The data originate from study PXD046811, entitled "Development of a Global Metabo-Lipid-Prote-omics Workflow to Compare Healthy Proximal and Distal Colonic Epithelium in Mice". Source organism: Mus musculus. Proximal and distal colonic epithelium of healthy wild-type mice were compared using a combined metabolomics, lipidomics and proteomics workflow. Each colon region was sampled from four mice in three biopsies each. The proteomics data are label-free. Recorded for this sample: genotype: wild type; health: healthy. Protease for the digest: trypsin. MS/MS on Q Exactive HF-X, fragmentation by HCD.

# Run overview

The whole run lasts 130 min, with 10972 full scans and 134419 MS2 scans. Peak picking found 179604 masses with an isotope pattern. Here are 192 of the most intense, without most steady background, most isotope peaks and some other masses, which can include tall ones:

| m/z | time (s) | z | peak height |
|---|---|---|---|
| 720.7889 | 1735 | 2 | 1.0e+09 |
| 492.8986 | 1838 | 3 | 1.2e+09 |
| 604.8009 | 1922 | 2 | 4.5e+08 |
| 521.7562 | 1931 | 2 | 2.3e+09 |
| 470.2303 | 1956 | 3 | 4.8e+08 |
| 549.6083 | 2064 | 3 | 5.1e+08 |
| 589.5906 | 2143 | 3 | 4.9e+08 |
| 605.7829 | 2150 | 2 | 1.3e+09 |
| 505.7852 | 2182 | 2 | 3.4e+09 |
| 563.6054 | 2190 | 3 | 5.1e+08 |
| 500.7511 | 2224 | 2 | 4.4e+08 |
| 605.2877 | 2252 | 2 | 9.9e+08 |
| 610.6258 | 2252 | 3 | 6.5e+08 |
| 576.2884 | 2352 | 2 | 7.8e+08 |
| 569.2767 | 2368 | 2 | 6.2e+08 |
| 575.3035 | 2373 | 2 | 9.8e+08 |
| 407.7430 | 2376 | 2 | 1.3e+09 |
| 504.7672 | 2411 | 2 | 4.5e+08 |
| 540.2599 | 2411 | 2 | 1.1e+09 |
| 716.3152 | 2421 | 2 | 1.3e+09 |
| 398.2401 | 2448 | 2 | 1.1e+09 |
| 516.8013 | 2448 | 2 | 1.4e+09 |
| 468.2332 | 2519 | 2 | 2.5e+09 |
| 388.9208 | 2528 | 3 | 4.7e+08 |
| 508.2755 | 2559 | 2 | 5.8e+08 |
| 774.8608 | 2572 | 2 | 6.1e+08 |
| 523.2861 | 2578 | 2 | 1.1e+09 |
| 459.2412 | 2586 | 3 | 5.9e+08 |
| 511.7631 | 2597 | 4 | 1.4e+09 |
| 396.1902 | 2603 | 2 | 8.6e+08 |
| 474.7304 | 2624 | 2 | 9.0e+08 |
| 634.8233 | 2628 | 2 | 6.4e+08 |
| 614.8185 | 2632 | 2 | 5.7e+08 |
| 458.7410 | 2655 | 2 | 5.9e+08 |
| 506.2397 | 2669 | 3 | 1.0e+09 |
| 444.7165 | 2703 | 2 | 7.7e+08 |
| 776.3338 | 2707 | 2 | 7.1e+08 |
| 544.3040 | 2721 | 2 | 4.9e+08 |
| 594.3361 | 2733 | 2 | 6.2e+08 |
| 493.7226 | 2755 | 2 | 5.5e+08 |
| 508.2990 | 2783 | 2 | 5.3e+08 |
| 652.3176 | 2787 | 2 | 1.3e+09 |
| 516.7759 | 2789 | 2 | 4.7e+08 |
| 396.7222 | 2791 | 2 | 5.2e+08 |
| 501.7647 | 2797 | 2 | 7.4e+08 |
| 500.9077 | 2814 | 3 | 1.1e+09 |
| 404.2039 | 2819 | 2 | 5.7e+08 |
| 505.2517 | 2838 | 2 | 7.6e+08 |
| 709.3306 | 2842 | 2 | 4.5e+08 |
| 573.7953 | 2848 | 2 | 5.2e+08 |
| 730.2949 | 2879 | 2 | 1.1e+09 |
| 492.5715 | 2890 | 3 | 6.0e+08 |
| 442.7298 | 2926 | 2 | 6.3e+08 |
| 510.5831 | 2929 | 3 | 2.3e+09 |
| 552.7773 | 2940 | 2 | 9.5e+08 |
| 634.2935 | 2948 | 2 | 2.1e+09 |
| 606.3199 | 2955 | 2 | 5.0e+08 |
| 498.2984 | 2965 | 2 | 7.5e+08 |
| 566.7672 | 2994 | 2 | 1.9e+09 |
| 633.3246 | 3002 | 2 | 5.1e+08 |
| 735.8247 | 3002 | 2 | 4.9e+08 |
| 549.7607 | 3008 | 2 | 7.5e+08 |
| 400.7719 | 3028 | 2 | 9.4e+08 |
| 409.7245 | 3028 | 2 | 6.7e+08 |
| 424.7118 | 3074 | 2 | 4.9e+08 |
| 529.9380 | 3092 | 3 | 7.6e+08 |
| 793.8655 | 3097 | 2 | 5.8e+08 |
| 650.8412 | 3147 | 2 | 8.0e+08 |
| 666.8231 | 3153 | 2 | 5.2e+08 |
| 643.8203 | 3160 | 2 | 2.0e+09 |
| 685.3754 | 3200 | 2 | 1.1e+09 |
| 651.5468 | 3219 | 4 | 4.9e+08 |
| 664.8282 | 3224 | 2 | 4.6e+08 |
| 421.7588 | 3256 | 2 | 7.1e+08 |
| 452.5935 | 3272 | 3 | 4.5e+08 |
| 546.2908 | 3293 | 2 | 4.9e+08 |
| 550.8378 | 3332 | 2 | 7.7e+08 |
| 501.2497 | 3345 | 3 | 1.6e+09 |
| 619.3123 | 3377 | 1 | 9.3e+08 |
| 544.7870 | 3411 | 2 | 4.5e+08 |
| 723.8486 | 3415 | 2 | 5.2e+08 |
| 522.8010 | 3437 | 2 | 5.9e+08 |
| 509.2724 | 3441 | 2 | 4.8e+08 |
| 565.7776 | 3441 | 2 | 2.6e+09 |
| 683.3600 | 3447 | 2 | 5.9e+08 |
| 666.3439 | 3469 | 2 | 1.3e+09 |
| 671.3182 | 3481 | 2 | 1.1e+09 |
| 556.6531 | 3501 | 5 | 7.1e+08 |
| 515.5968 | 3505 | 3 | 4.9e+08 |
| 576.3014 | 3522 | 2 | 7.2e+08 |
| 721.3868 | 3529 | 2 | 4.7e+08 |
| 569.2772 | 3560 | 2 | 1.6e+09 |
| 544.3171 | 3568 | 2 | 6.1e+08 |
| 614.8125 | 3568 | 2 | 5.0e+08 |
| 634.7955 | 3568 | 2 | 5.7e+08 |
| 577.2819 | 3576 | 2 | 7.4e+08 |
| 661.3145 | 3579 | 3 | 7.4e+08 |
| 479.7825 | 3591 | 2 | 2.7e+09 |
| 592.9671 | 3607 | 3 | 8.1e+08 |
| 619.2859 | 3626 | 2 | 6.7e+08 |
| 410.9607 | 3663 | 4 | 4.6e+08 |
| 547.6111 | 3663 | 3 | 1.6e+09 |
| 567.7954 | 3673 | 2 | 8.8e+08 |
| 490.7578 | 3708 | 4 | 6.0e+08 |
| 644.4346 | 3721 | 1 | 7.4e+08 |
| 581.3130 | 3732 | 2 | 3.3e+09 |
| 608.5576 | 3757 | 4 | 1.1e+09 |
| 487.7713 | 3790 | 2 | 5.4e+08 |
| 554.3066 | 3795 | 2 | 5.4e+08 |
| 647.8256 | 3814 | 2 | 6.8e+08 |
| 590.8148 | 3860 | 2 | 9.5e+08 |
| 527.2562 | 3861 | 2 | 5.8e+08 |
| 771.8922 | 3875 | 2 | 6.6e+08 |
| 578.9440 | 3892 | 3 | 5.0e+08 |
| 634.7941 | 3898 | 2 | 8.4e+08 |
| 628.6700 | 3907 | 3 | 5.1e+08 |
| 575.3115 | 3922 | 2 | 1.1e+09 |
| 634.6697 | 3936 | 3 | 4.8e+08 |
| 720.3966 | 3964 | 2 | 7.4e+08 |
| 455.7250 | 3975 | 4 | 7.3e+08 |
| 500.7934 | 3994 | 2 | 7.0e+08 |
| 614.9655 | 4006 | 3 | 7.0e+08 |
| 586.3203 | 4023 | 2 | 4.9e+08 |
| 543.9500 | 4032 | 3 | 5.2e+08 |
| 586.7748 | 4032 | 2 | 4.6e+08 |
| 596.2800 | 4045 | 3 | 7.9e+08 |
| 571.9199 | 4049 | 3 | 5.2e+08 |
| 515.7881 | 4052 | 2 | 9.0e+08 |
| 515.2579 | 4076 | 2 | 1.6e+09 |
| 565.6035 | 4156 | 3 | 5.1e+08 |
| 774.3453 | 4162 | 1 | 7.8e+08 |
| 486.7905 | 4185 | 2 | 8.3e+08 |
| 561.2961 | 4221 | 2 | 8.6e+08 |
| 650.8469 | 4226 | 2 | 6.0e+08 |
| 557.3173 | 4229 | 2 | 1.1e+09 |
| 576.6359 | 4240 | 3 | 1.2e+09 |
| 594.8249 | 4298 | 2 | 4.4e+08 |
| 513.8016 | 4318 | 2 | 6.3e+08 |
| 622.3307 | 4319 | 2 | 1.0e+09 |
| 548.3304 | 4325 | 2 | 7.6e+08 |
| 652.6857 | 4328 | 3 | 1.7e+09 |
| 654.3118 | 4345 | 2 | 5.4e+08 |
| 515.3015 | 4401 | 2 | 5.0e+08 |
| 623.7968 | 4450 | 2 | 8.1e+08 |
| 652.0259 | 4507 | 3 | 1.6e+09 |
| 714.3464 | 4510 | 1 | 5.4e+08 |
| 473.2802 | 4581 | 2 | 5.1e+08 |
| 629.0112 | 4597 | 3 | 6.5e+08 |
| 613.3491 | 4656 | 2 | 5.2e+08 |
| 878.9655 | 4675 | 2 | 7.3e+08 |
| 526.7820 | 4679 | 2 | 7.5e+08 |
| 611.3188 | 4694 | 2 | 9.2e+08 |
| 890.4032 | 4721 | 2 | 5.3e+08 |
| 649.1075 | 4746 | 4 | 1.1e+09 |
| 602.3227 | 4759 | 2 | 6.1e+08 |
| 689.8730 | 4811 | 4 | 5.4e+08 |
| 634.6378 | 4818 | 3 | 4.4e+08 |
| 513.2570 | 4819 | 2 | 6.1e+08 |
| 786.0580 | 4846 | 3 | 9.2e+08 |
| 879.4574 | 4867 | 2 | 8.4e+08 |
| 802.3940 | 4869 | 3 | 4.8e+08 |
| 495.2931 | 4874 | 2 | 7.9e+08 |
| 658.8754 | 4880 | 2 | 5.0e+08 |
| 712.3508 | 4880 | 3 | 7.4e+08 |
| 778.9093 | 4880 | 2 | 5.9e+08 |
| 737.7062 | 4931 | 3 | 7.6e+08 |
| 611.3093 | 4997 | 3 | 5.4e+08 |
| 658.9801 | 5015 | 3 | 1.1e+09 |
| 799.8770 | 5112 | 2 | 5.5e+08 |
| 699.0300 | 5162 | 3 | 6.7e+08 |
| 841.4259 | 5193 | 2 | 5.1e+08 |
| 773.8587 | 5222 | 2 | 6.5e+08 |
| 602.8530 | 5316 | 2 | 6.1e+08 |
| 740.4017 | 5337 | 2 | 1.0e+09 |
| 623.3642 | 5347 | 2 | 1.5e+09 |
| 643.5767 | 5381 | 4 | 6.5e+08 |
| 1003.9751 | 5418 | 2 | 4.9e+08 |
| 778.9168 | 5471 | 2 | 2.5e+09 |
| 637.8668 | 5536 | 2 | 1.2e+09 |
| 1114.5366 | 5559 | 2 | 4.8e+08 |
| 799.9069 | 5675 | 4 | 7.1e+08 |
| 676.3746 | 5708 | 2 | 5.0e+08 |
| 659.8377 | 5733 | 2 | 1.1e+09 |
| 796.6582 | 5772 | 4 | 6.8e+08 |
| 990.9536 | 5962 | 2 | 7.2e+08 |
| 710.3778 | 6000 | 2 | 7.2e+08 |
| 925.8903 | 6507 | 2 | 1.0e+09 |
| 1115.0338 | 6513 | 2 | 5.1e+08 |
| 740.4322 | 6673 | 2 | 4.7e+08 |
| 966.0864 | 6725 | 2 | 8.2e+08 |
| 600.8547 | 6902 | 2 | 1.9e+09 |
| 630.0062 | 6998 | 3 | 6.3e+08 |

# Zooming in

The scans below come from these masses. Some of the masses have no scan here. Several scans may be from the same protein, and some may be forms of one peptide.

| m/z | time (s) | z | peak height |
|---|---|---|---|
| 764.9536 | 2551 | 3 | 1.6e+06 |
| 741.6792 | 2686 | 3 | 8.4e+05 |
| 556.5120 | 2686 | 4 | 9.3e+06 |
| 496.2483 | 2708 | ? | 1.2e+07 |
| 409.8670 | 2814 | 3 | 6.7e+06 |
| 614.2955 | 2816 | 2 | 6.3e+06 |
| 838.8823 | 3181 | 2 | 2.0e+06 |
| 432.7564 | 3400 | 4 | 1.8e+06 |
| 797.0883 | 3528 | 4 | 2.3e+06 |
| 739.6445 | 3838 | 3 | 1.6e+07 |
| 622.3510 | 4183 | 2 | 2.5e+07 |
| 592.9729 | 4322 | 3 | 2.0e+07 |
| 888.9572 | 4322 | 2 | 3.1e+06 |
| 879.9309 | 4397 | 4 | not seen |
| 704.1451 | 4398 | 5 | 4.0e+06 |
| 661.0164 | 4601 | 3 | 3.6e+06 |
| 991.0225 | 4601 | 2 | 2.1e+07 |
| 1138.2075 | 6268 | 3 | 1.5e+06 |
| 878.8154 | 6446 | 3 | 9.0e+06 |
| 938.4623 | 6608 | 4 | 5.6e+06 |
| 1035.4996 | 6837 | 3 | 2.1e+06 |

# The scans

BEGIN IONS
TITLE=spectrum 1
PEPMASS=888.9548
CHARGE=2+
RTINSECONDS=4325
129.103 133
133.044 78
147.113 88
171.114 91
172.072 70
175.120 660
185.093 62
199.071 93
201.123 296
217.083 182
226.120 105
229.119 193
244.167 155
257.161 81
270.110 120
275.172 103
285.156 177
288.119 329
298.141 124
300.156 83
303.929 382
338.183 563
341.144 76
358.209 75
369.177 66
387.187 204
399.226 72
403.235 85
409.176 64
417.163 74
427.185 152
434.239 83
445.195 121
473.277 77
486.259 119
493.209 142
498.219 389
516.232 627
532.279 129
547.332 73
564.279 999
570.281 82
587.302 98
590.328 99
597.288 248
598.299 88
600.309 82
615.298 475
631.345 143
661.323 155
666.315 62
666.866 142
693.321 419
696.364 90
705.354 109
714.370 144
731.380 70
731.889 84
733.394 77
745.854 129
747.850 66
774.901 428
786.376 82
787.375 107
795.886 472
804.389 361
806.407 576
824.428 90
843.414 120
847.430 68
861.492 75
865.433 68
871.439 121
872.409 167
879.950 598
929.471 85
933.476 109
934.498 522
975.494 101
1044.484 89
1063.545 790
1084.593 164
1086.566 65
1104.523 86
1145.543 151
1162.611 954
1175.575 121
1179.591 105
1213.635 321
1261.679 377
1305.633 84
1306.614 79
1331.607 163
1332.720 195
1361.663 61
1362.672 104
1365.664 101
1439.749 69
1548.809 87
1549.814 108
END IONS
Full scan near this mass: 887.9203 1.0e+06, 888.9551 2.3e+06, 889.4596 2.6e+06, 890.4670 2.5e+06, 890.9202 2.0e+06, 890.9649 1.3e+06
Call: EVSEAVVEKLEPEYR
Confidence: 99%
Fragment matches: {"175.120": "y1", "338.183": "y2", "564.279": "y4", "693.321": "y5", "806.407": "y6", "934.498": "y7", "1063.545": "y8", "532.279": "y8²⁺", "1162.611": "y9", "1261.679": "y10", "631.345": "y10²⁺", "1332.720": "y11", "666.866": "y11²⁺", "731.380": "y12²⁺", "1548.809": "y13", "774.901": "y13²⁺", "824.428": "y14²⁺", "229.119": "b2", "445.195": "b4", "516.232": "b5", "615.298": "b6", "714.370": "b7", "843.414": "b8", "486.259": "b9²⁺", "1084.593": "b10", "1213.635": "b11", "298.141": "b3-H2O", "427.185": "b4-H2O", "498.219": "b5-H2O", "597.288": "b6-H2O", "696.364": "b7-H2O", "201.123": "a2", "587.302": "a6", "879.950": "precursor-H2O²⁺", "171.114": "int. AV", "199.071": "int. SE-H2O", "217.083": "int. SE", "270.110": "int. SEA-H2O", "288.119": "int. SEA", "300.156": "int. EAV", "387.187": "int. VSEA", "399.226": "int. EAVV", "1549.814": "y13 iso1"}

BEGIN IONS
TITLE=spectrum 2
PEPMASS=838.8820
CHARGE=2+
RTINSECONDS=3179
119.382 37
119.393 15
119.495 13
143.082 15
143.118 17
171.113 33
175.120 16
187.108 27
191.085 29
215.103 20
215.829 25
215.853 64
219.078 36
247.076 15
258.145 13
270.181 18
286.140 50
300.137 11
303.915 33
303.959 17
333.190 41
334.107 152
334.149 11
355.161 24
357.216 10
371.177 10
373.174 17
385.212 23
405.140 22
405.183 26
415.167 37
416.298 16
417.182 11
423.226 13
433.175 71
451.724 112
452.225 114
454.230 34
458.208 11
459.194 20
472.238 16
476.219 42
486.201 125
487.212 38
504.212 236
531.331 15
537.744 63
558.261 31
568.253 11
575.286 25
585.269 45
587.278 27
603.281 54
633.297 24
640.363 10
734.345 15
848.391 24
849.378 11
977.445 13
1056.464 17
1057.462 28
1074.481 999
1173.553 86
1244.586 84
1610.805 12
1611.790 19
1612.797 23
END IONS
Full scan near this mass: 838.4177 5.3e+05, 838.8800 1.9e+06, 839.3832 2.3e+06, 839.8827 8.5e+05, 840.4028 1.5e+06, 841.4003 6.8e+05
Call: SMDVAVPENTGQDSAR
Confidence: 99%
Fragment matches: {"175.120": "y1", "333.190": "y3", "633.297": "y6", "734.345": "y7", "848.391": "y8", "1074.481": "y10", "537.744": "y10²⁺", "1173.553": "y11", "587.278": "y11²⁺", "1244.586": "y12", "219.078": "b2", "334.107": "b3", "433.175": "b4", "504.212": "b5", "603.281": "b6", "558.261": "y5-H2O", "1056.464": "y10-H2O", "1057.462": "y10-NH3", "415.167": "b4-H2O", "486.201": "b5-H2O", "585.269": "b6-H2O", "191.085": "a2", "405.183": "a4", "476.219": "a5", "575.286": "a6", "143.118": "int. VA-CO", "171.113": "int. VA", "187.108": "int. DV-CO", "215.103": "int. DV", "247.076": "int. MD", "270.181": "int. VAV", "286.140": "int. DVA", "417.182": "int. MDVA"}

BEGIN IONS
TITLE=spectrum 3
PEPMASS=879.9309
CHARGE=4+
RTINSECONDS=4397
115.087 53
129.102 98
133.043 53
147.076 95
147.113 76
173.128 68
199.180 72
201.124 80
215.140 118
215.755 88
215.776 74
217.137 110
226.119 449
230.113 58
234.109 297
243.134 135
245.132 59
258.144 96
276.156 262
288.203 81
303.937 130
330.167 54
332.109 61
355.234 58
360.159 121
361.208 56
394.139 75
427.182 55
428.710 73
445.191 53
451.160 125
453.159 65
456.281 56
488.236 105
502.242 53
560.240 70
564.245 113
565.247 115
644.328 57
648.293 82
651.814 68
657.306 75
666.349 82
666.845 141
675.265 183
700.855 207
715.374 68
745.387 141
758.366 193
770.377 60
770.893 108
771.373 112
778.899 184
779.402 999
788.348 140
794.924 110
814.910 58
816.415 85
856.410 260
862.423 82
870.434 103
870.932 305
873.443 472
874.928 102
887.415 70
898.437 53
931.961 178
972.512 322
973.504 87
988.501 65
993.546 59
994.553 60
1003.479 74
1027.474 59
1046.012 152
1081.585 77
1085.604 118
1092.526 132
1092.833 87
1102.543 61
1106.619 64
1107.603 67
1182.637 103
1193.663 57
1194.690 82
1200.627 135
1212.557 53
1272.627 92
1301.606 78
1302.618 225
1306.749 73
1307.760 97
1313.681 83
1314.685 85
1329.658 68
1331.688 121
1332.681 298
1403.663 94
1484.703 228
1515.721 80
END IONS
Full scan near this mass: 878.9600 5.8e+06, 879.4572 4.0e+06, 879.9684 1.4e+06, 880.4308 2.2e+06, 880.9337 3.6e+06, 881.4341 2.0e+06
Call: IESSSSHVAEGQTLDLNC[Carbamidomethyl]VVQGQAHAQVTWHK
Confidence: 90%
Fragment matches: {"147.113": "y1", "745.387": "y13²⁺", "794.924": "y14²⁺", "874.928": "y15²⁺", "931.961": "y16²⁺", "988.501": "y17²⁺", "1046.012": "y18²⁺", "1102.543": "y19²⁺", "243.134": "b2", "330.167": "b3", "898.437": "b9", "1027.474": "b10", "1212.557": "b12", "657.306": "b13²⁺", "771.373": "b15²⁺", "129.102": "y1-H2O", "1301.606": "y23-NH3²⁺", "648.293": "b13-H2O²⁺", "1515.721": "b29-NH3²⁺", "215.140": "a2", "870.434": "a9", "133.043": "immonium C(cam)"}
Apparently also in the isolation window: MLDAEDIVGTARPDEK (2+, m/z 880.43): b2 245.132, y2 276.156, b3 360.159, y4 488.236, b5 560.240, b6 675.265, y6 715.374, b7 788.348, y8 873.443, b8 887.415, y9 972.512, y10 1085.604, y11 1200.627, b12 1272.627, b14 1484.703

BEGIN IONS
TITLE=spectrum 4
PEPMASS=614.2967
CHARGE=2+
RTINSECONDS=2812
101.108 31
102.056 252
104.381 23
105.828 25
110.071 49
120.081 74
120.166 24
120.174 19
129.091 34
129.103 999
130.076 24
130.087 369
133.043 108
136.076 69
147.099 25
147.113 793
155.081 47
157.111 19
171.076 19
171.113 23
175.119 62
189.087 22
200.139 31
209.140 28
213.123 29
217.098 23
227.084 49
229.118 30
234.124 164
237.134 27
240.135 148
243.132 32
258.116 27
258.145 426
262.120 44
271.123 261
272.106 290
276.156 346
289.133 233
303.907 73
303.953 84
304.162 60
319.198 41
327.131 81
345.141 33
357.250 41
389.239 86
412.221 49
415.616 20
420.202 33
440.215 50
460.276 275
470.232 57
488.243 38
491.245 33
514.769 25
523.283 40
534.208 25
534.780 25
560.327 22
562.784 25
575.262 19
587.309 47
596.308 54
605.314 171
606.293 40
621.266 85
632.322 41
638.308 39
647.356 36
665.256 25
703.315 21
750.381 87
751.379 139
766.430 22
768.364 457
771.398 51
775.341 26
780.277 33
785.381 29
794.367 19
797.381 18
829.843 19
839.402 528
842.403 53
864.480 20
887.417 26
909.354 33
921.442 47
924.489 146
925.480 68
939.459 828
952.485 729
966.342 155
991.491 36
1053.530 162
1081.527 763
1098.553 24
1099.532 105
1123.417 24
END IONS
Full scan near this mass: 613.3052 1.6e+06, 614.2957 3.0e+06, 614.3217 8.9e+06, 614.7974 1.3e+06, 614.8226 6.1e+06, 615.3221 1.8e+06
Call: C[Carbamidomethyl]KPGFFGDATK
Confidence: 99%
Fragment matches: {"147.113": "y1", "319.198": "y3", "491.245": "y5", "638.308": "y6", "785.381": "y7", "842.403": "y8", "939.459": "y9", "470.232": "y9²⁺", "289.133": "b2", "794.367": "b7", "129.103": "y1-H2O", "130.087": "y1-NH3", "768.364": "y7-NH3", "921.442": "y9-H2O", "271.123": "b2-H2O", "272.106": "b2-NH3", "133.043": "a1", "345.141": "int. GDAT", "621.266": "int. PGFFGD", "101.108": "immonium K", "120.081": "immonium F"}

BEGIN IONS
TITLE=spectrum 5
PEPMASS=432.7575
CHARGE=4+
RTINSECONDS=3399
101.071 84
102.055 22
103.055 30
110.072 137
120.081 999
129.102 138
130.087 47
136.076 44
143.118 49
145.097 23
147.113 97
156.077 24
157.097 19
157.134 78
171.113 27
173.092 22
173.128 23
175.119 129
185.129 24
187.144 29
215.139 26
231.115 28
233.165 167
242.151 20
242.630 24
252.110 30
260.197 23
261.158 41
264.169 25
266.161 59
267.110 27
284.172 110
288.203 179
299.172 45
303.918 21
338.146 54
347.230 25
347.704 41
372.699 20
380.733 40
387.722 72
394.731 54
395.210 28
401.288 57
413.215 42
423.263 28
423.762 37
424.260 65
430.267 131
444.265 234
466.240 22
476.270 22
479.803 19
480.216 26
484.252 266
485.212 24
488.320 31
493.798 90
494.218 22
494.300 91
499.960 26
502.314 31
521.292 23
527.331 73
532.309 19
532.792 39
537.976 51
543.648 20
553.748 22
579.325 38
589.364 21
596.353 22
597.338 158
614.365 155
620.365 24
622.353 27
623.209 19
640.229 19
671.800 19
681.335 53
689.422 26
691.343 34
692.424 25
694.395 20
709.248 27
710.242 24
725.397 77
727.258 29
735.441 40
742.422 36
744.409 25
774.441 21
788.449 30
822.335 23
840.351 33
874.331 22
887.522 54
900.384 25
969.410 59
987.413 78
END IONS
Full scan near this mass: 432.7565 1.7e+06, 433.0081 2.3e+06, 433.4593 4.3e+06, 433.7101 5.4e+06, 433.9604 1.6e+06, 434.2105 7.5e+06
Call: VGGHLRPGIVQSGS[Dehydrated]IIR
Confidence: 55%
Competing matches: VGGHLRPGIVQS[Dehydrated]GSIIR, probability 25%
Fragment matches (top candidate): {"175.119": "y1", "288.203": "y2", "401.288": "y3", "527.331": "y5", "264.169": "y5²⁺", "614.365": "y6", "742.422": "y7", "689.422": "y13²⁺", "543.648": "y16³⁺", "157.097": "b2", "620.365": "b6", "774.441": "b8", "387.722": "b8²⁺", "887.522": "b9", "444.265": "b9²⁺", "493.798": "b10²⁺", "596.353": "y6-H2O", "597.338": "y6-NH3", "299.172": "y6-NH3²⁺", "725.397": "y7-NH3", "129.102": "a2", "252.110": "int. GGH", "101.071": "immonium Q", "110.072": "immonium H", "494.300": "b10²⁺ iso1"}

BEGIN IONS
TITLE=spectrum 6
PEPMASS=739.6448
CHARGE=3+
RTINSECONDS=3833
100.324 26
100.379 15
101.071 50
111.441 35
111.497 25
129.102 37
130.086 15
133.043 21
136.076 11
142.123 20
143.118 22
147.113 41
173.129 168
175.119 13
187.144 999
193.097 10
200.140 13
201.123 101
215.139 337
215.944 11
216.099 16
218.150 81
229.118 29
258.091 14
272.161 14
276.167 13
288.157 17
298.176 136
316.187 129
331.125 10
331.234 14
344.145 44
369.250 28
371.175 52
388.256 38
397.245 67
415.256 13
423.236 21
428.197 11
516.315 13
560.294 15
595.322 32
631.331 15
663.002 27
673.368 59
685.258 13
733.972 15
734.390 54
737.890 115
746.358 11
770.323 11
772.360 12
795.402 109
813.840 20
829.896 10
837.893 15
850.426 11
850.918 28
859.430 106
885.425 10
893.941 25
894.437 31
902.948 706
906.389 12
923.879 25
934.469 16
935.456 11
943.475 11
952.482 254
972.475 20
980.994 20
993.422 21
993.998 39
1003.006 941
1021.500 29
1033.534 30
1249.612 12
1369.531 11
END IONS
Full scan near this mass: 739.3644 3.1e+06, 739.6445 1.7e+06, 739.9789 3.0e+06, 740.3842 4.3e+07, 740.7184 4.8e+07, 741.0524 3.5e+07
Call: C[Carbamidomethyl]PIGYSGLSC[Carbamidomethyl]ESC[Carbamidomethyl]DAHFTR
Confidence: 90%
Fragment matches: {"175.119": "y1", "276.167": "y2", "423.236": "y3", "560.294": "y4", "631.331": "y5", "746.358": "y6", "906.389": "y7", "993.422": "y8", "1369.531": "y11", "770.323": "y13²⁺", "813.840": "y14²⁺", "923.879": "y16²⁺", "258.091": "b2", "371.175": "b3", "428.197": "b4", "133.043": "a1", "733.972": "precursor-NH3³⁺", "136.076": "immonium Y"}
Apparently also in the isolation window: TITVSQDEGVRPSTTMQGLAK (3+, m/z 740.38): y1 147.113, b2 215.139, y2 218.150, b3 316.187, y3 331.234, y4 388.256, b4 415.256, y5 516.315, y10 1033.534

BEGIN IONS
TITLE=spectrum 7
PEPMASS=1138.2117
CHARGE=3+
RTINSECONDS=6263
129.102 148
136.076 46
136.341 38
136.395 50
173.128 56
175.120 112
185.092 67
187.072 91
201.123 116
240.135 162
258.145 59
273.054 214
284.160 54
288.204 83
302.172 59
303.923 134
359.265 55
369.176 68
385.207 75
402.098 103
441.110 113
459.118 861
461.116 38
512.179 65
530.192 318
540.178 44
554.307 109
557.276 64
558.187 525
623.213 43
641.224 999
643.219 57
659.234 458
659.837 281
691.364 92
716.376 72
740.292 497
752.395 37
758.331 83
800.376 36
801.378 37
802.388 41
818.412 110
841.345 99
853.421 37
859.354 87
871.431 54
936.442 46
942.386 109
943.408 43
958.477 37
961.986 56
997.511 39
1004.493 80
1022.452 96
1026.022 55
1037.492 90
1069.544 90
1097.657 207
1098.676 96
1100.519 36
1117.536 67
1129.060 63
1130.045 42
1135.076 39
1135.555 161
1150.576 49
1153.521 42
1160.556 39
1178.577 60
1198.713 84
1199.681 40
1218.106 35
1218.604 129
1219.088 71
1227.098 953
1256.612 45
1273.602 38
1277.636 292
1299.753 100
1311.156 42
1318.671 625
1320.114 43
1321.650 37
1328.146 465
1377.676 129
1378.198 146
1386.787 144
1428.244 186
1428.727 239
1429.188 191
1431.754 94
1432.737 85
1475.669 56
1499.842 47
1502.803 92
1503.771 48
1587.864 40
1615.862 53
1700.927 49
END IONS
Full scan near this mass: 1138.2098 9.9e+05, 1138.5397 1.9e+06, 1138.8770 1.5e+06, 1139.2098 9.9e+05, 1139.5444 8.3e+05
Call: C[Pyro-carbamidomethyl]EEGVTVTTPSMSGAGSYLALPALTNMHHELR
Confidence: 75%
Fragment matches: {"175.120": "y1", "288.204": "y2", "554.307": "y4", "691.364": "y5", "936.442": "y7", "1037.492": "y8", "1150.576": "y9", "1318.671": "y11", "659.837": "y11²⁺", "1431.754": "y12", "716.376": "y12²⁺", "1502.803": "y13", "1615.862": "y14", "961.986": "y17²⁺", "997.511": "y18²⁺", "1026.022": "y19²⁺", "1069.544": "y20²⁺", "1135.076": "y21²⁺", "1178.577": "y22²⁺", "1227.098": "y23²⁺", "1277.636": "y24²⁺", "1328.146": "y25²⁺", "1377.676": "y26²⁺", "273.054": "b2", "402.098": "b3", "459.118": "b4", "558.187": "b5", "659.234": "b6", "859.354": "b8", "1218.106": "y23-H2O²⁺", "1218.604": "y23-NH3²⁺", "441.110": "b4-H2O", "540.178": "b5-H2O", "641.224": "b6-H2O", "740.292": "b7-H2O", "841.345": "b8-H2O", "942.386": "b9-H2O", "530.192": "a5", "173.128": "int. VT-CO", "185.092": "int. PS", "187.072": "int. EG", "201.123": "int. VT", "240.135": "int. GVT-H2O", "258.145": "int. GVT", "284.160": "int. TVT-H2O", "302.172": "int. TVT", "136.076": "immonium Y"}

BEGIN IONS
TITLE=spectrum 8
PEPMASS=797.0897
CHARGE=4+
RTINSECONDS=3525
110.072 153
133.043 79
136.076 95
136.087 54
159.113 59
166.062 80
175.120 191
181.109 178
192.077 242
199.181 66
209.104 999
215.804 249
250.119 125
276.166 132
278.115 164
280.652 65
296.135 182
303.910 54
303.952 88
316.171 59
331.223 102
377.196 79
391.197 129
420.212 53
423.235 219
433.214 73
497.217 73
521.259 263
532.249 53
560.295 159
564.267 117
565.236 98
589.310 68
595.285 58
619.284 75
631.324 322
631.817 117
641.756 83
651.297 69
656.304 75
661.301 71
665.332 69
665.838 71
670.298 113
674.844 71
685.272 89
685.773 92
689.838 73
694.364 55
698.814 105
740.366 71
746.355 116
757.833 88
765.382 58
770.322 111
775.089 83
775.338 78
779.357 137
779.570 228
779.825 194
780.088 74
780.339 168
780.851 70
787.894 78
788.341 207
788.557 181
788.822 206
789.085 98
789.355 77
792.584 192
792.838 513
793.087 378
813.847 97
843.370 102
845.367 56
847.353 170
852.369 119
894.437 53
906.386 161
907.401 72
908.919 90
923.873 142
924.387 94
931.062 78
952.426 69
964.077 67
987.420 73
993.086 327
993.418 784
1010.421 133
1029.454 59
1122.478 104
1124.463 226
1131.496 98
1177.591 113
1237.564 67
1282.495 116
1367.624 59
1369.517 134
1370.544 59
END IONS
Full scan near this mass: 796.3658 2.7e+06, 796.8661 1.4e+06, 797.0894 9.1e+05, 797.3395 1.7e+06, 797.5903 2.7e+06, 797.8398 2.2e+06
Compared with scan 6, the neutral mass is about 968.42 Da heavier. Shared peaks include that scan's y5, y6, y7, y8, y11, y13²⁺, y14²⁺ and y16²⁺.
Call: AHSVEEC[Carbamidomethyl]RC[Carbamidomethyl]PIGYSGLSC[Carbamidomethyl]ESC[Carbamidomethyl]DAHFTR
Confidence: 99%
Fragment matches: {"175.120": "y1", "276.166": "y2", "423.235": "y3", "560.295": "y4", "280.652": "y4²⁺", "631.324": "y5", "316.171": "y5²⁺", "746.355": "y6", "906.386": "y7", "993.418": "y8", "497.217": "y8²⁺", "1122.478": "y9", "1282.495": "y10", "641.756": "y10²⁺", "1369.517": "y11", "685.272": "y11²⁺", "770.322": "y13²⁺", "813.847": "y14²⁺", "923.873": "y16²⁺", "931.062": "y23³⁺", "964.077": "y24³⁺", "993.086": "y25³⁺", "209.104": "b2", "296.135": "b3", "565.236": "b9²⁺", "670.298": "b11²⁺", "698.814": "b12²⁺", "780.339": "b13²⁺", "852.369": "b15²⁺", "908.919": "b16²⁺", "952.426": "b17²⁺", "377.196": "b4-H2O", "661.301": "b11-H2O²⁺", "843.370": "b15-H2O²⁺", "181.109": "a2", "792.584": "precursor-H2O⁴⁺", "792.838": "precursor-NH3⁴⁺", "110.072": "immonium H", "133.043": "immonium C(cam)", "136.076": "immonium Y", "685.773": "y11²⁺ iso1", "793.087": "precursor-NH3⁴⁺ iso1"}

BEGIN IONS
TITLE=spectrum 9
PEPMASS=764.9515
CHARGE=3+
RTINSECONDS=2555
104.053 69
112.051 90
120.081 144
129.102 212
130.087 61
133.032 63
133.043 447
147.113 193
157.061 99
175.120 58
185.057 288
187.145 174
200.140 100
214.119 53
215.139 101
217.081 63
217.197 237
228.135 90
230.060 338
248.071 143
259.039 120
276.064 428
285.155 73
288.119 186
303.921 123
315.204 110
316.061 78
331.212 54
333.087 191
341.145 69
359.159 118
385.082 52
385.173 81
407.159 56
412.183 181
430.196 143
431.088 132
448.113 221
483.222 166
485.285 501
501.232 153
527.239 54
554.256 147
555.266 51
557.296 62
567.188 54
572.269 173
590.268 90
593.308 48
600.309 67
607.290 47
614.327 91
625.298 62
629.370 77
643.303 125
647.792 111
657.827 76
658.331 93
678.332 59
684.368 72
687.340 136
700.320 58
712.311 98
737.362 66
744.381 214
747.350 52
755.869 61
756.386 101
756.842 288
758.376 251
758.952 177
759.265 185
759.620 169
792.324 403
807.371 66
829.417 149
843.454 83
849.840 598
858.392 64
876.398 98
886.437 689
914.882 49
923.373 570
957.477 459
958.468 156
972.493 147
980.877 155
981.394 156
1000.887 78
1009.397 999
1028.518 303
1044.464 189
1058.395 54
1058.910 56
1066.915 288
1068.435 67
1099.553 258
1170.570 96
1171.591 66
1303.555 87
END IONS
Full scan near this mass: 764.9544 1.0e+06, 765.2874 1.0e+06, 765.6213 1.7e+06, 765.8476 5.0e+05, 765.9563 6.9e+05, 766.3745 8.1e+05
Call: C[Carbamidomethyl]DGDFDC[Carbamidomethyl]EDRTDEANC[Carbamidomethyl]SVK
Confidence: 99%
Fragment matches: {"147.113": "y1", "607.290": "y5", "678.332": "y6", "807.371": "y7", "590.268": "y10²⁺", "647.792": "y11²⁺", "712.311": "y12²⁺", "792.324": "y13²⁺", "849.840": "y14²⁺", "923.373": "y15²⁺", "980.877": "y16²⁺", "1009.397": "y17²⁺", "1066.915": "y18²⁺", "276.064": "b2", "333.087": "b3", "448.113": "b4", "129.102": "y1-H2O", "130.087": "y1-NH3", "315.204": "y3-H2O", "1000.887": "y17-NH3²⁺", "1058.395": "y18-NH3²⁺", "133.043": "a1", "248.071": "a2", "758.952": "precursor-H2O³⁺", "120.081": "immonium F"}
Apparently also in the isolation window: SEAAAAAAGAASDPAAAR (2+, m/z 764.87): y1 175.120, b2 217.081, b3 288.119, b4 359.159, b5 430.196, y5 485.285, b6 501.232, b7 572.269, y6 600.309, b8 643.303, y7 687.340, y8 758.376, y9 829.417, y10 886.437, y11 957.477, y12 1028.518, b13 1044.464, y13 1099.553

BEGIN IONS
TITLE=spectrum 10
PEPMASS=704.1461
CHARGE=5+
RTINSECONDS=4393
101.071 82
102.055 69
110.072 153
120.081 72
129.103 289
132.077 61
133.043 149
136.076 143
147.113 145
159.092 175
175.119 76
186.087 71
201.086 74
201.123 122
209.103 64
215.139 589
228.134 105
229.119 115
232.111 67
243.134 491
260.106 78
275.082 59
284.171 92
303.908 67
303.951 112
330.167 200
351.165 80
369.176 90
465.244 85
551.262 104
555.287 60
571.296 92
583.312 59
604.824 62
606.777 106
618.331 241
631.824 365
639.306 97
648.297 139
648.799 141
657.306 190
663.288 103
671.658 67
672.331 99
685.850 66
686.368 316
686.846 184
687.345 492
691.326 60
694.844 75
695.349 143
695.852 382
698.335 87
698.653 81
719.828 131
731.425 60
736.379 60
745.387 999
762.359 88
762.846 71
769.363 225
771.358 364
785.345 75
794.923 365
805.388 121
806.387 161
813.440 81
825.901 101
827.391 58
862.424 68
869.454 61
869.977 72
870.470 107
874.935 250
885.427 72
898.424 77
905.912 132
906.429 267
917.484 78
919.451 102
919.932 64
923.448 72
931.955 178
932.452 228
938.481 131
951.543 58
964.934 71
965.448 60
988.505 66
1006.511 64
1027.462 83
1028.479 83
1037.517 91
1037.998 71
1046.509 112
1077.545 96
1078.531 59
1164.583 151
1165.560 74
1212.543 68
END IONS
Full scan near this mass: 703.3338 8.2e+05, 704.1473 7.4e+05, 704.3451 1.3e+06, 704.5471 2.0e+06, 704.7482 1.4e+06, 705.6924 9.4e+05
Same neutral mass as scan 3, at another charge and at about the same time. Recurring here: scan 3's b13²⁺, b15²⁺, y1, y13²⁺, y14²⁺, y15²⁺, y16²⁺ and y17²⁺.
Call: IESSSSHVAEGQTLDLNC[Carbamidomethyl]VVQGQAHAQVTWHK
Confidence: 99%
Fragment matches: {"147.113": "y1", "284.171": "y2", "571.296": "y4", "869.454": "y7", "1006.511": "y8", "1077.545": "y9", "631.824": "y11²⁺", "695.852": "y12²⁺", "745.387": "y13²⁺", "794.923": "y14²⁺", "874.935": "y15²⁺", "931.955": "y16²⁺", "988.505": "y17²⁺", "243.134": "b2", "330.167": "b3", "827.391": "b8", "898.424": "b9", "1027.462": "b10", "1212.543": "b12", "606.777": "b12²⁺", "657.306": "b13²⁺", "771.358": "b15²⁺", "964.934": "b18²⁺", "1078.531": "b30³⁺", "129.103": "y1-H2O", "686.846": "y12-H2O²⁺", "687.345": "y12-NH3²⁺", "736.379": "y13-H2O²⁺", "923.448": "y16-NH3²⁺", "1037.517": "y18-NH3²⁺", "648.297": "b13-H2O²⁺", "648.799": "b13-NH3²⁺", "762.359": "b15-H2O²⁺", "762.846": "b15-NH3²⁺", "215.139": "a2", "186.087": "int. GQ", "201.086": "int. AE", "201.123": "int. VT", "209.103": "int. AH", "228.134": "int. LN", "229.119": "int. LD", "232.111": "int. C[Carbamidomethyl]V-CO", "260.106": "int. C[Carbamidomethyl]V", "275.082": "int. NC[Carbamidomethyl]", "101.071": "immonium Q", "102.055": "immonium E", "110.072": "immonium H", "133.043": "immonium C(cam)", "159.092": "immonium W", "932.452": "y16²⁺ iso1"}

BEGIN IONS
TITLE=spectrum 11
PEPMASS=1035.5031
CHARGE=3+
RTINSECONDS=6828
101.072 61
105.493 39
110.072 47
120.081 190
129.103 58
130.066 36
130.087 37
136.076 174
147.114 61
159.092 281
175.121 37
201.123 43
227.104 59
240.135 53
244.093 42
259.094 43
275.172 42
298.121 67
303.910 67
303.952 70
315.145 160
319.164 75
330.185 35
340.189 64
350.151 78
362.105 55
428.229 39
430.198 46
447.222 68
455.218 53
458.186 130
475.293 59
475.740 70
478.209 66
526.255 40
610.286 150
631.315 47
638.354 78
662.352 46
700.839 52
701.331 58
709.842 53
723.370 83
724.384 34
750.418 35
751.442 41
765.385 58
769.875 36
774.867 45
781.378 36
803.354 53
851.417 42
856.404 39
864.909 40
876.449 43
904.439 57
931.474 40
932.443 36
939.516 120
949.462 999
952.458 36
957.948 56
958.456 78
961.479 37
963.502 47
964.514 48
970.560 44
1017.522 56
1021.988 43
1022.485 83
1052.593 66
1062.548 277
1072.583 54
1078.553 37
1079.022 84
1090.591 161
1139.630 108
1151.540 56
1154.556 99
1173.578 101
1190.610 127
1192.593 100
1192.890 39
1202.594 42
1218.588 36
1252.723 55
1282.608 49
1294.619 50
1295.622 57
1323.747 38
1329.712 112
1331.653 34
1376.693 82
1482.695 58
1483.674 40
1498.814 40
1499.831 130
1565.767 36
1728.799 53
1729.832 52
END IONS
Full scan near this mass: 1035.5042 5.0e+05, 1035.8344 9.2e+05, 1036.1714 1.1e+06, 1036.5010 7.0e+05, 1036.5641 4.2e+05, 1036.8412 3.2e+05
Call: LSFSNFAHLGQESFYWQLPEIYQGDK
Confidence: 99%
Fragment matches: {"147.114": "y1", "319.164": "y3", "447.222": "y4", "610.286": "y5", "723.370": "y6", "949.462": "y8", "1062.548": "y9", "1190.610": "y10", "1376.693": "y11", "201.123": "b2", "904.439": "b8", "1017.522": "b9", "1202.594": "b11", "1331.653": "b12", "709.842": "b13²⁺", "1565.767": "b14", "1728.799": "b15", "864.909": "b15²⁺", "957.948": "b16²⁺", "1021.988": "b17²⁺", "129.103": "y1-H2O", "130.087": "y1-NH3", "430.198": "y4-NH3", "932.443": "y8-NH3", "1173.578": "y10-NH3", "330.185": "b3-H2O", "700.839": "b13-H2O²⁺", "701.331": "b13-NH3²⁺", "774.867": "b14-NH3²⁺", "856.404": "b15-NH3²⁺", "227.104": "int. PE", "315.145": "int. WQ", "340.189": "int. LPE", "350.151": "int. YW", "428.229": "int. WQL", "478.209": "int. YWQ", "631.315": "int. PEIYQ", "101.072": "immonium Q", "110.072": "immonium H", "120.081": "immonium F", "136.076": "immonium Y", "159.092": "immonium W", "958.456": "b16²⁺ iso1", "1022.485": "b17²⁺ iso1"}

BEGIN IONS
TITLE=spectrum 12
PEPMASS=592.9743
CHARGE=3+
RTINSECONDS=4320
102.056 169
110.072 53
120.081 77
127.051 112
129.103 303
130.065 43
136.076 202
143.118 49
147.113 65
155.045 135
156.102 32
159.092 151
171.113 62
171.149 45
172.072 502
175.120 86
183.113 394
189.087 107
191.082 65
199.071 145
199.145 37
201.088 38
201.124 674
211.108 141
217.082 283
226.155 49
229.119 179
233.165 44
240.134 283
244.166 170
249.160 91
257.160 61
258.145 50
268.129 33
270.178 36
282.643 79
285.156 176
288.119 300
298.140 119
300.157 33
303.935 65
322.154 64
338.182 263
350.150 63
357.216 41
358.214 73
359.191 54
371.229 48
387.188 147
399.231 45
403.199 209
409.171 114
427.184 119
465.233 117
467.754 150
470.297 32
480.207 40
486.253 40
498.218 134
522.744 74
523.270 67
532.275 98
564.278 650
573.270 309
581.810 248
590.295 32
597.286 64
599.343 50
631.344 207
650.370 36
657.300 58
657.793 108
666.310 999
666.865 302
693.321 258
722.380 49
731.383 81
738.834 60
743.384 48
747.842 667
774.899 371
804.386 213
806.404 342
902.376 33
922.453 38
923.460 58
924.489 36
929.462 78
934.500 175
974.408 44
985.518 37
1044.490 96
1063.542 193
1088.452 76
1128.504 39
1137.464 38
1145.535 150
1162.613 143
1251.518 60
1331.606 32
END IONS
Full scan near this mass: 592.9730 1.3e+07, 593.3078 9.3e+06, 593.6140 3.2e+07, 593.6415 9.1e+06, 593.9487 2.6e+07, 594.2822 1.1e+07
The same neutral mass as scan 1, at another charge and at about the same time. Recurring here: scan 1's y7, y8, y8²⁺, y9, y10²⁺, y11²⁺, y12²⁺ and y13²⁺.
Call: EVSEAVVEKLEPEYR
Confidence: 99%
Fragment matches: {"175.120": "y1", "338.182": "y2", "564.278": "y4", "282.643": "y4²⁺", "693.321": "y5", "806.404": "y6", "934.500": "y7", "467.754": "y7²⁺", "1063.542": "y8", "532.275": "y8²⁺", "1162.613": "y9", "581.810": "y9²⁺", "631.344": "y10²⁺", "666.865": "y11²⁺", "731.383": "y12²⁺", "774.899": "y13²⁺", "229.119": "b2", "486.253": "b9²⁺", "523.270": "y8-H2O²⁺", "722.380": "y12-H2O²⁺", "211.108": "b2-H2O", "298.140": "b3-H2O", "427.184": "b4-H2O", "498.218": "b5-H2O", "597.286": "b6-H2O", "102.056": "a1", "201.124": "a2", "288.119": "int. SEA", "300.157": "int. EAV", "357.216": "int. VEK", "371.229": "int. EKL", "387.188": "int. VSEA", "470.297": "int. VEKL", "136.076": "immonium Y"}

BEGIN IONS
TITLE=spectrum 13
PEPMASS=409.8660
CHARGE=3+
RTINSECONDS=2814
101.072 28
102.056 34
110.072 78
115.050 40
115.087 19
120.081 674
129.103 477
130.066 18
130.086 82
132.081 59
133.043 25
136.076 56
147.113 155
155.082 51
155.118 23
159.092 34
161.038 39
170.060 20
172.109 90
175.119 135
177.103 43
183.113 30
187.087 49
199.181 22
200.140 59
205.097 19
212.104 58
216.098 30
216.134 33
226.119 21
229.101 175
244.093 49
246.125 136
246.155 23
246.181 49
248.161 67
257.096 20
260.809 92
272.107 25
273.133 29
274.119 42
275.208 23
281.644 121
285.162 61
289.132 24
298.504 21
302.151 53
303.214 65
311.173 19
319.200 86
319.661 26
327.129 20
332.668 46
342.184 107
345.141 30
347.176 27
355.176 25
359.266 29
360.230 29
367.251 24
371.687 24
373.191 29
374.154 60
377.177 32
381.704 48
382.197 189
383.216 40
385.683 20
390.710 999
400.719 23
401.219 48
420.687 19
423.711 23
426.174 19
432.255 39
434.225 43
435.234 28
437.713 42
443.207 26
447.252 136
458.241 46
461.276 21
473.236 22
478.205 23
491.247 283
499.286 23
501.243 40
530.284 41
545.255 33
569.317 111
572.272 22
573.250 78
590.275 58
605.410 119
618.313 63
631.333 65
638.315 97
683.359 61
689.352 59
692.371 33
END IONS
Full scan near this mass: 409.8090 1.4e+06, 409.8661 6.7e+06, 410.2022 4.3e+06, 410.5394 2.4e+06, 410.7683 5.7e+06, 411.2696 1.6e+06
Same neutral mass as scan 4, in a different charge state and at about the same time. Recurring here: scan 4's b2, y1, y3, y5 and y6.
Call: C[Carbamidomethyl]KPGFFGDATK
Confidence: 99%
Fragment matches: {"147.113": "y1", "248.161": "y2", "319.200": "y3", "434.225": "y4", "491.247": "y5", "246.125": "y5²⁺", "638.315": "y6", "319.661": "y6²⁺", "289.132": "b2", "443.207": "b4", "590.275": "b5", "129.103": "y1-H2O", "130.086": "y1-NH3", "473.236": "y5-H2O", "272.107": "b2-NH3", "572.272": "b5-H2O", "573.250": "b5-NH3", "133.043": "a1", "244.093": "int. GDA", "302.151": "int. PGF", "345.141": "int. GDAT", "120.081": "immonium F"}

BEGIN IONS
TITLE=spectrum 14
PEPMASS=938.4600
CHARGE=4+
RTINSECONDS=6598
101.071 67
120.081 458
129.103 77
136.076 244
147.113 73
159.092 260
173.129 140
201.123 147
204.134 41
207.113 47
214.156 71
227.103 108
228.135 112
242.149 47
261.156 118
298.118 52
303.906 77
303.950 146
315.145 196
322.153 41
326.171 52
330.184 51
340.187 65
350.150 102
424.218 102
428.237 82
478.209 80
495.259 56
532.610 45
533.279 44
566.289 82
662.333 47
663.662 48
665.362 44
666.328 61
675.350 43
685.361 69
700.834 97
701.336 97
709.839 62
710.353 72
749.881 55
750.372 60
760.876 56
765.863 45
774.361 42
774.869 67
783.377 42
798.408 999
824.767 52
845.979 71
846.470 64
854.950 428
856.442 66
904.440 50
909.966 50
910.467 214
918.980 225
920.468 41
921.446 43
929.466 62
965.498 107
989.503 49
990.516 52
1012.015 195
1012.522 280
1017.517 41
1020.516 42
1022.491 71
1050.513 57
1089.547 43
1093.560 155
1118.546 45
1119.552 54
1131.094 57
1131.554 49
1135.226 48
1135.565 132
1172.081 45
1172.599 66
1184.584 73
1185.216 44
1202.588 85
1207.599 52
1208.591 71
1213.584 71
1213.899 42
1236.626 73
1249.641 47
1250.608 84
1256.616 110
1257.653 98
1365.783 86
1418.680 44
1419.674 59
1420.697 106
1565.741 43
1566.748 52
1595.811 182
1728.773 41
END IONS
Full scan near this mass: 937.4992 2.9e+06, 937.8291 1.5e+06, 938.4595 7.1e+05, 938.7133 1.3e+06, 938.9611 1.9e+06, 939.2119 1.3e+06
Relative to scan 11, the neutral mass is about 646.32 Da heavier. Shared peaks include scan 11's b2, b8, b9, b11, b13²⁺, b14, b15 and y1. Shifted by that mass: scan 11's y3 to 965.498 (y10 here), y4 to 1093.560 (y11 here), y5 to 1256.616 (y12 here), y8 to 1595.811 (y15 here).
Call: LSFSNFAHLGQESFYWQLPEIYQGDKVAAYGGK
Confidence: 99%
Fragment matches: {"147.113": "y1", "204.134": "y2", "261.156": "y3", "424.218": "y4", "495.259": "y5", "566.289": "y6", "665.362": "y7", "965.498": "y10", "1093.560": "y11", "1256.616": "y12", "685.361": "y13²⁺", "749.881": "y14²⁺", "1595.811": "y15", "798.408": "y15²⁺", "532.610": "y15³⁺", "854.950": "y16²⁺", "918.980": "y17²⁺", "1012.015": "y18²⁺", "1135.226": "y30³⁺", "201.123": "b2", "904.440": "b8", "1017.517": "b9", "1202.588": "b11", "666.328": "b12²⁺", "1418.680": "b13", "709.839": "b13²⁺", "1565.741": "b14", "783.377": "b14²⁺", "1728.773": "b15", "129.103": "y1-H2O", "909.966": "y17-H2O²⁺", "910.467": "y17-NH3²⁺", "330.184": "b3-H2O", "1184.584": "b11-H2O", "700.834": "b13-H2O²⁺", "701.336": "b13-NH3²⁺", "774.361": "b14-H2O²⁺", "774.869": "b14-NH3²⁺", "1118.546": "b19-NH3²⁺", "173.129": "a2", "214.156": "int. QL-CO", "227.103": "int. PE", "242.149": "int. QL", "315.145": "int. WQ", "322.153": "int. YW-CO", "340.187": "int. LPE", "350.150": "int. YW", "478.209": "int. YWQ", "101.071": "immonium Q", "120.081": "immonium F", "136.076": "immonium Y", "159.092": "immonium W", "1012.522": "y18²⁺ iso1", "1135.565": "y30³⁺ iso1", "1419.674": "b13 iso1", "1566.748": "b14 iso1"}

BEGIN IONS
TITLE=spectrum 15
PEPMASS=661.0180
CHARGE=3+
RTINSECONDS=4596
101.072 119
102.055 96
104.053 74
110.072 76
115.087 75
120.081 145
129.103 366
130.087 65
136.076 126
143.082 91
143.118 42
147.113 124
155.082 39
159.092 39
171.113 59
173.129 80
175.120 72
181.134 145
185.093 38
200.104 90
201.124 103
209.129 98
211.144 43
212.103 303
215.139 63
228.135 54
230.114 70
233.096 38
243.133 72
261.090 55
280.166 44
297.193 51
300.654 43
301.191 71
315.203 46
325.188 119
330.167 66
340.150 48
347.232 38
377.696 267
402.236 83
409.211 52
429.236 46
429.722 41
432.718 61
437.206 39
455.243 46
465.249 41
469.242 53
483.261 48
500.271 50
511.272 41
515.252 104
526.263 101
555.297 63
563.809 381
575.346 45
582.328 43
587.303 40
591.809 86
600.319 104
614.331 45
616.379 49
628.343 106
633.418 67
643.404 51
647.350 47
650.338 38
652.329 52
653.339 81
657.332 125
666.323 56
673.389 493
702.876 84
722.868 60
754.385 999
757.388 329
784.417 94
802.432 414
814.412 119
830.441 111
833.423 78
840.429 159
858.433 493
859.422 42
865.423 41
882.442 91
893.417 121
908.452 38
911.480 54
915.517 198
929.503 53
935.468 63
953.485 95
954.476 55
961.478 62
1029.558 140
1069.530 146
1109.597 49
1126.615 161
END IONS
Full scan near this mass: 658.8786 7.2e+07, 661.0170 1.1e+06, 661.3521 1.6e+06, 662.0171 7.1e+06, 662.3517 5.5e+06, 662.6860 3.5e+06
Call: AASISAVSLEVAQPGPSSGPR
Confidence: 90%
Fragment matches: {"175.120": "y1", "600.319": "y6", "300.654": "y6²⁺", "657.332": "y7", "754.385": "y8", "377.696": "y8²⁺", "882.442": "y9", "953.485": "y10", "143.082": "b2", "230.114": "b3", "929.503": "b10", "200.104": "y4-NH3²⁺", "865.423": "y9-NH3", "432.718": "y9-H2O²⁺", "935.468": "y10-H2O", "212.103": "b3-H2O", "325.188": "b4-H2O", "483.261": "b6-H2O", "582.328": "b7-H2O", "911.480": "b10-H2O", "115.087": "a2", "330.167": "int. SLE", "429.236": "int. VSLE", "101.072": "immonium Q", "102.055": "immonium E"}
Apparently also in the isolation window: GSRVDIETPNLEGTLTGPK (3+, m/z 662.02): y1 147.113, y4 402.236, b6 628.343, y7 673.389, b7 757.388, y8 802.432, b8 858.433, y9 915.517, y10 1029.558, b10 1069.530, y11 1126.615

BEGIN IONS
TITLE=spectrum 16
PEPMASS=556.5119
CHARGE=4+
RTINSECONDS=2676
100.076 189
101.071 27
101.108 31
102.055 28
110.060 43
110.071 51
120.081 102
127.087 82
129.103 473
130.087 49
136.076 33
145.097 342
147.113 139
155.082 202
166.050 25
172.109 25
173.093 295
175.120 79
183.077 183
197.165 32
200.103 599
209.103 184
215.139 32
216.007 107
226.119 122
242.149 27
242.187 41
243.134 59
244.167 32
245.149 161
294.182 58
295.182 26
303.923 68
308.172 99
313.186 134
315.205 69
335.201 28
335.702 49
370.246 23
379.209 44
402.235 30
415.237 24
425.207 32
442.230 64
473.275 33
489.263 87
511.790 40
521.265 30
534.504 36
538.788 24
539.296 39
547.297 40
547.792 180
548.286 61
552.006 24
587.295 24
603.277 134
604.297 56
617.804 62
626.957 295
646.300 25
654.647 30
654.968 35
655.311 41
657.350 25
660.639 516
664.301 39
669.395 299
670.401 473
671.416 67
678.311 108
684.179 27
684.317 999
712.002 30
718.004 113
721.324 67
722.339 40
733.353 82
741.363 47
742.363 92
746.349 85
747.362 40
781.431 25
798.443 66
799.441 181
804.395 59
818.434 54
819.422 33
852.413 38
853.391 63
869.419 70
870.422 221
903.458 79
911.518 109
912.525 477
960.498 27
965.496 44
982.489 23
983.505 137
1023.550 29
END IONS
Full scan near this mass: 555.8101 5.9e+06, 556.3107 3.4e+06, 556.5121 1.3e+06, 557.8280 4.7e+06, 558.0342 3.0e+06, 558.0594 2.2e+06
Call: ATATAC[Carbamidomethyl]RPC[Carbamidomethyl]PC[Carbamidomethyl]PYIDASRR
Confidence: 99%
Fragment matches: {"175.120": "y1", "245.149": "y4²⁺", "489.263": "y8²⁺", "617.804": "y10²⁺", "746.349": "y12²⁺", "603.277": "y14³⁺", "626.957": "y15³⁺", "660.639": "y16³⁺", "684.317": "y17³⁺", "718.004": "y18³⁺", "173.093": "b2", "587.295": "y5-NH3", "960.498": "y8-NH3", "155.082": "b2-H2O", "226.119": "b3-H2O", "145.097": "a2", "552.006": "precursor-H2O⁴⁺", "136.076": "immonium Y"}
Apparently also in the isolation window: AQLEPVASPAK (2+, m/z 555.81): y1 147.113, b2 200.103, b3 313.186, y3 315.205, y4 402.235, b4 442.230, y5 473.275, y7 669.395, y8 798.443, y9 911.518

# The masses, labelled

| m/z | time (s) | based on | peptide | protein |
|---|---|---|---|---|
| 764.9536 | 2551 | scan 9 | C[Carbamidomethyl]DGDFDC[Carbamidomethyl]EDRTDEANC[Carbamidomethyl]SVK | Hspg2 |
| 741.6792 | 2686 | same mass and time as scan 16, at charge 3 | ATATAC[Carbamidomethyl]RPC[Carbamidomethyl]PC[Carbamidomethyl]PYIDASRR | Hspg2 |
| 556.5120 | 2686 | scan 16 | ATATAC[Carbamidomethyl]RPC[Carbamidomethyl]PC[Carbamidomethyl]PYIDASRR | Hspg2 |
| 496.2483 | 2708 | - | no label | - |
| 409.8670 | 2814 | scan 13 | C[Carbamidomethyl]KPGFFGDATK | Hspg2 |
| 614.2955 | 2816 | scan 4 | C[Carbamidomethyl]KPGFFGDATK | Hspg2 |
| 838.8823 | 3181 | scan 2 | SMDVAVPENTGQDSAR | Hspg2 |
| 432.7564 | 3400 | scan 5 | VGGHLRPGIVQSGS[Dehydrated]IIR (uncertain) | a variant or close relative of Hspg2, if the peptide is right |
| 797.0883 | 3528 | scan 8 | AHSVEEC[Carbamidomethyl]RC[Carbamidomethyl]PIGYSGLSC[Carbamidomethyl]ESC[Carbamidomethyl]DAHFTR | Hspg2 |
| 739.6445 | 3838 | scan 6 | C[Carbamidomethyl]PIGYSGLSC[Carbamidomethyl]ESC[Carbamidomethyl]DAHFTR | Hspg2 |
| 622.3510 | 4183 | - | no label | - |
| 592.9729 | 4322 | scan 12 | EVSEAVVEKLEPEYR | Hspg2 |
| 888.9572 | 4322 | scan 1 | EVSEAVVEKLEPEYR | Hspg2 |
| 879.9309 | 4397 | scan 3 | IESSSSHVAEGQTLDLNC[Carbamidomethyl]VVQGQAHAQVTWHK | a variant or close relative of Hspg2 |
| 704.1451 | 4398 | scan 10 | IESSSSHVAEGQTLDLNC[Carbamidomethyl]VVQGQAHAQVTWHK | a variant or close relative of Hspg2 |
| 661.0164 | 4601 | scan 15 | AASISAVSLEVAQPGPSSGPR | a variant or close relative of Hspg2 |
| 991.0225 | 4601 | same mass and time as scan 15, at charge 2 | AASISAVSLEVAQPGPSSGPR | a variant or close relative of Hspg2 |
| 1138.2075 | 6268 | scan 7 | C[Pyro-carbamidomethyl]EEGVTVTTPSMSGAGSYLALPALTNMHHELR (uncertain) | a variant or close relative of Hspg2, if the peptide is right |
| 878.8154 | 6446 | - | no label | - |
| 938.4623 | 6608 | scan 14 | LSFSNFAHLGQESFYWQLPEIYQGDKVAAYGGK | Hspg2 |
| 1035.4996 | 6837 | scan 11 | LSFSNFAHLGQESFYWQLPEIYQGDK | Hspg2 |

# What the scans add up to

- Scans 1, 2, 3, 4, 6, 8, 9, 10, 11, 12, 13, 14, 15 and 16: 11 peptides of Basement membrane-specific heparan sulfate proteoglycan core protein (Hspg2, Q05793) or of its close relatives. Scans 5 and 7 may belong here too.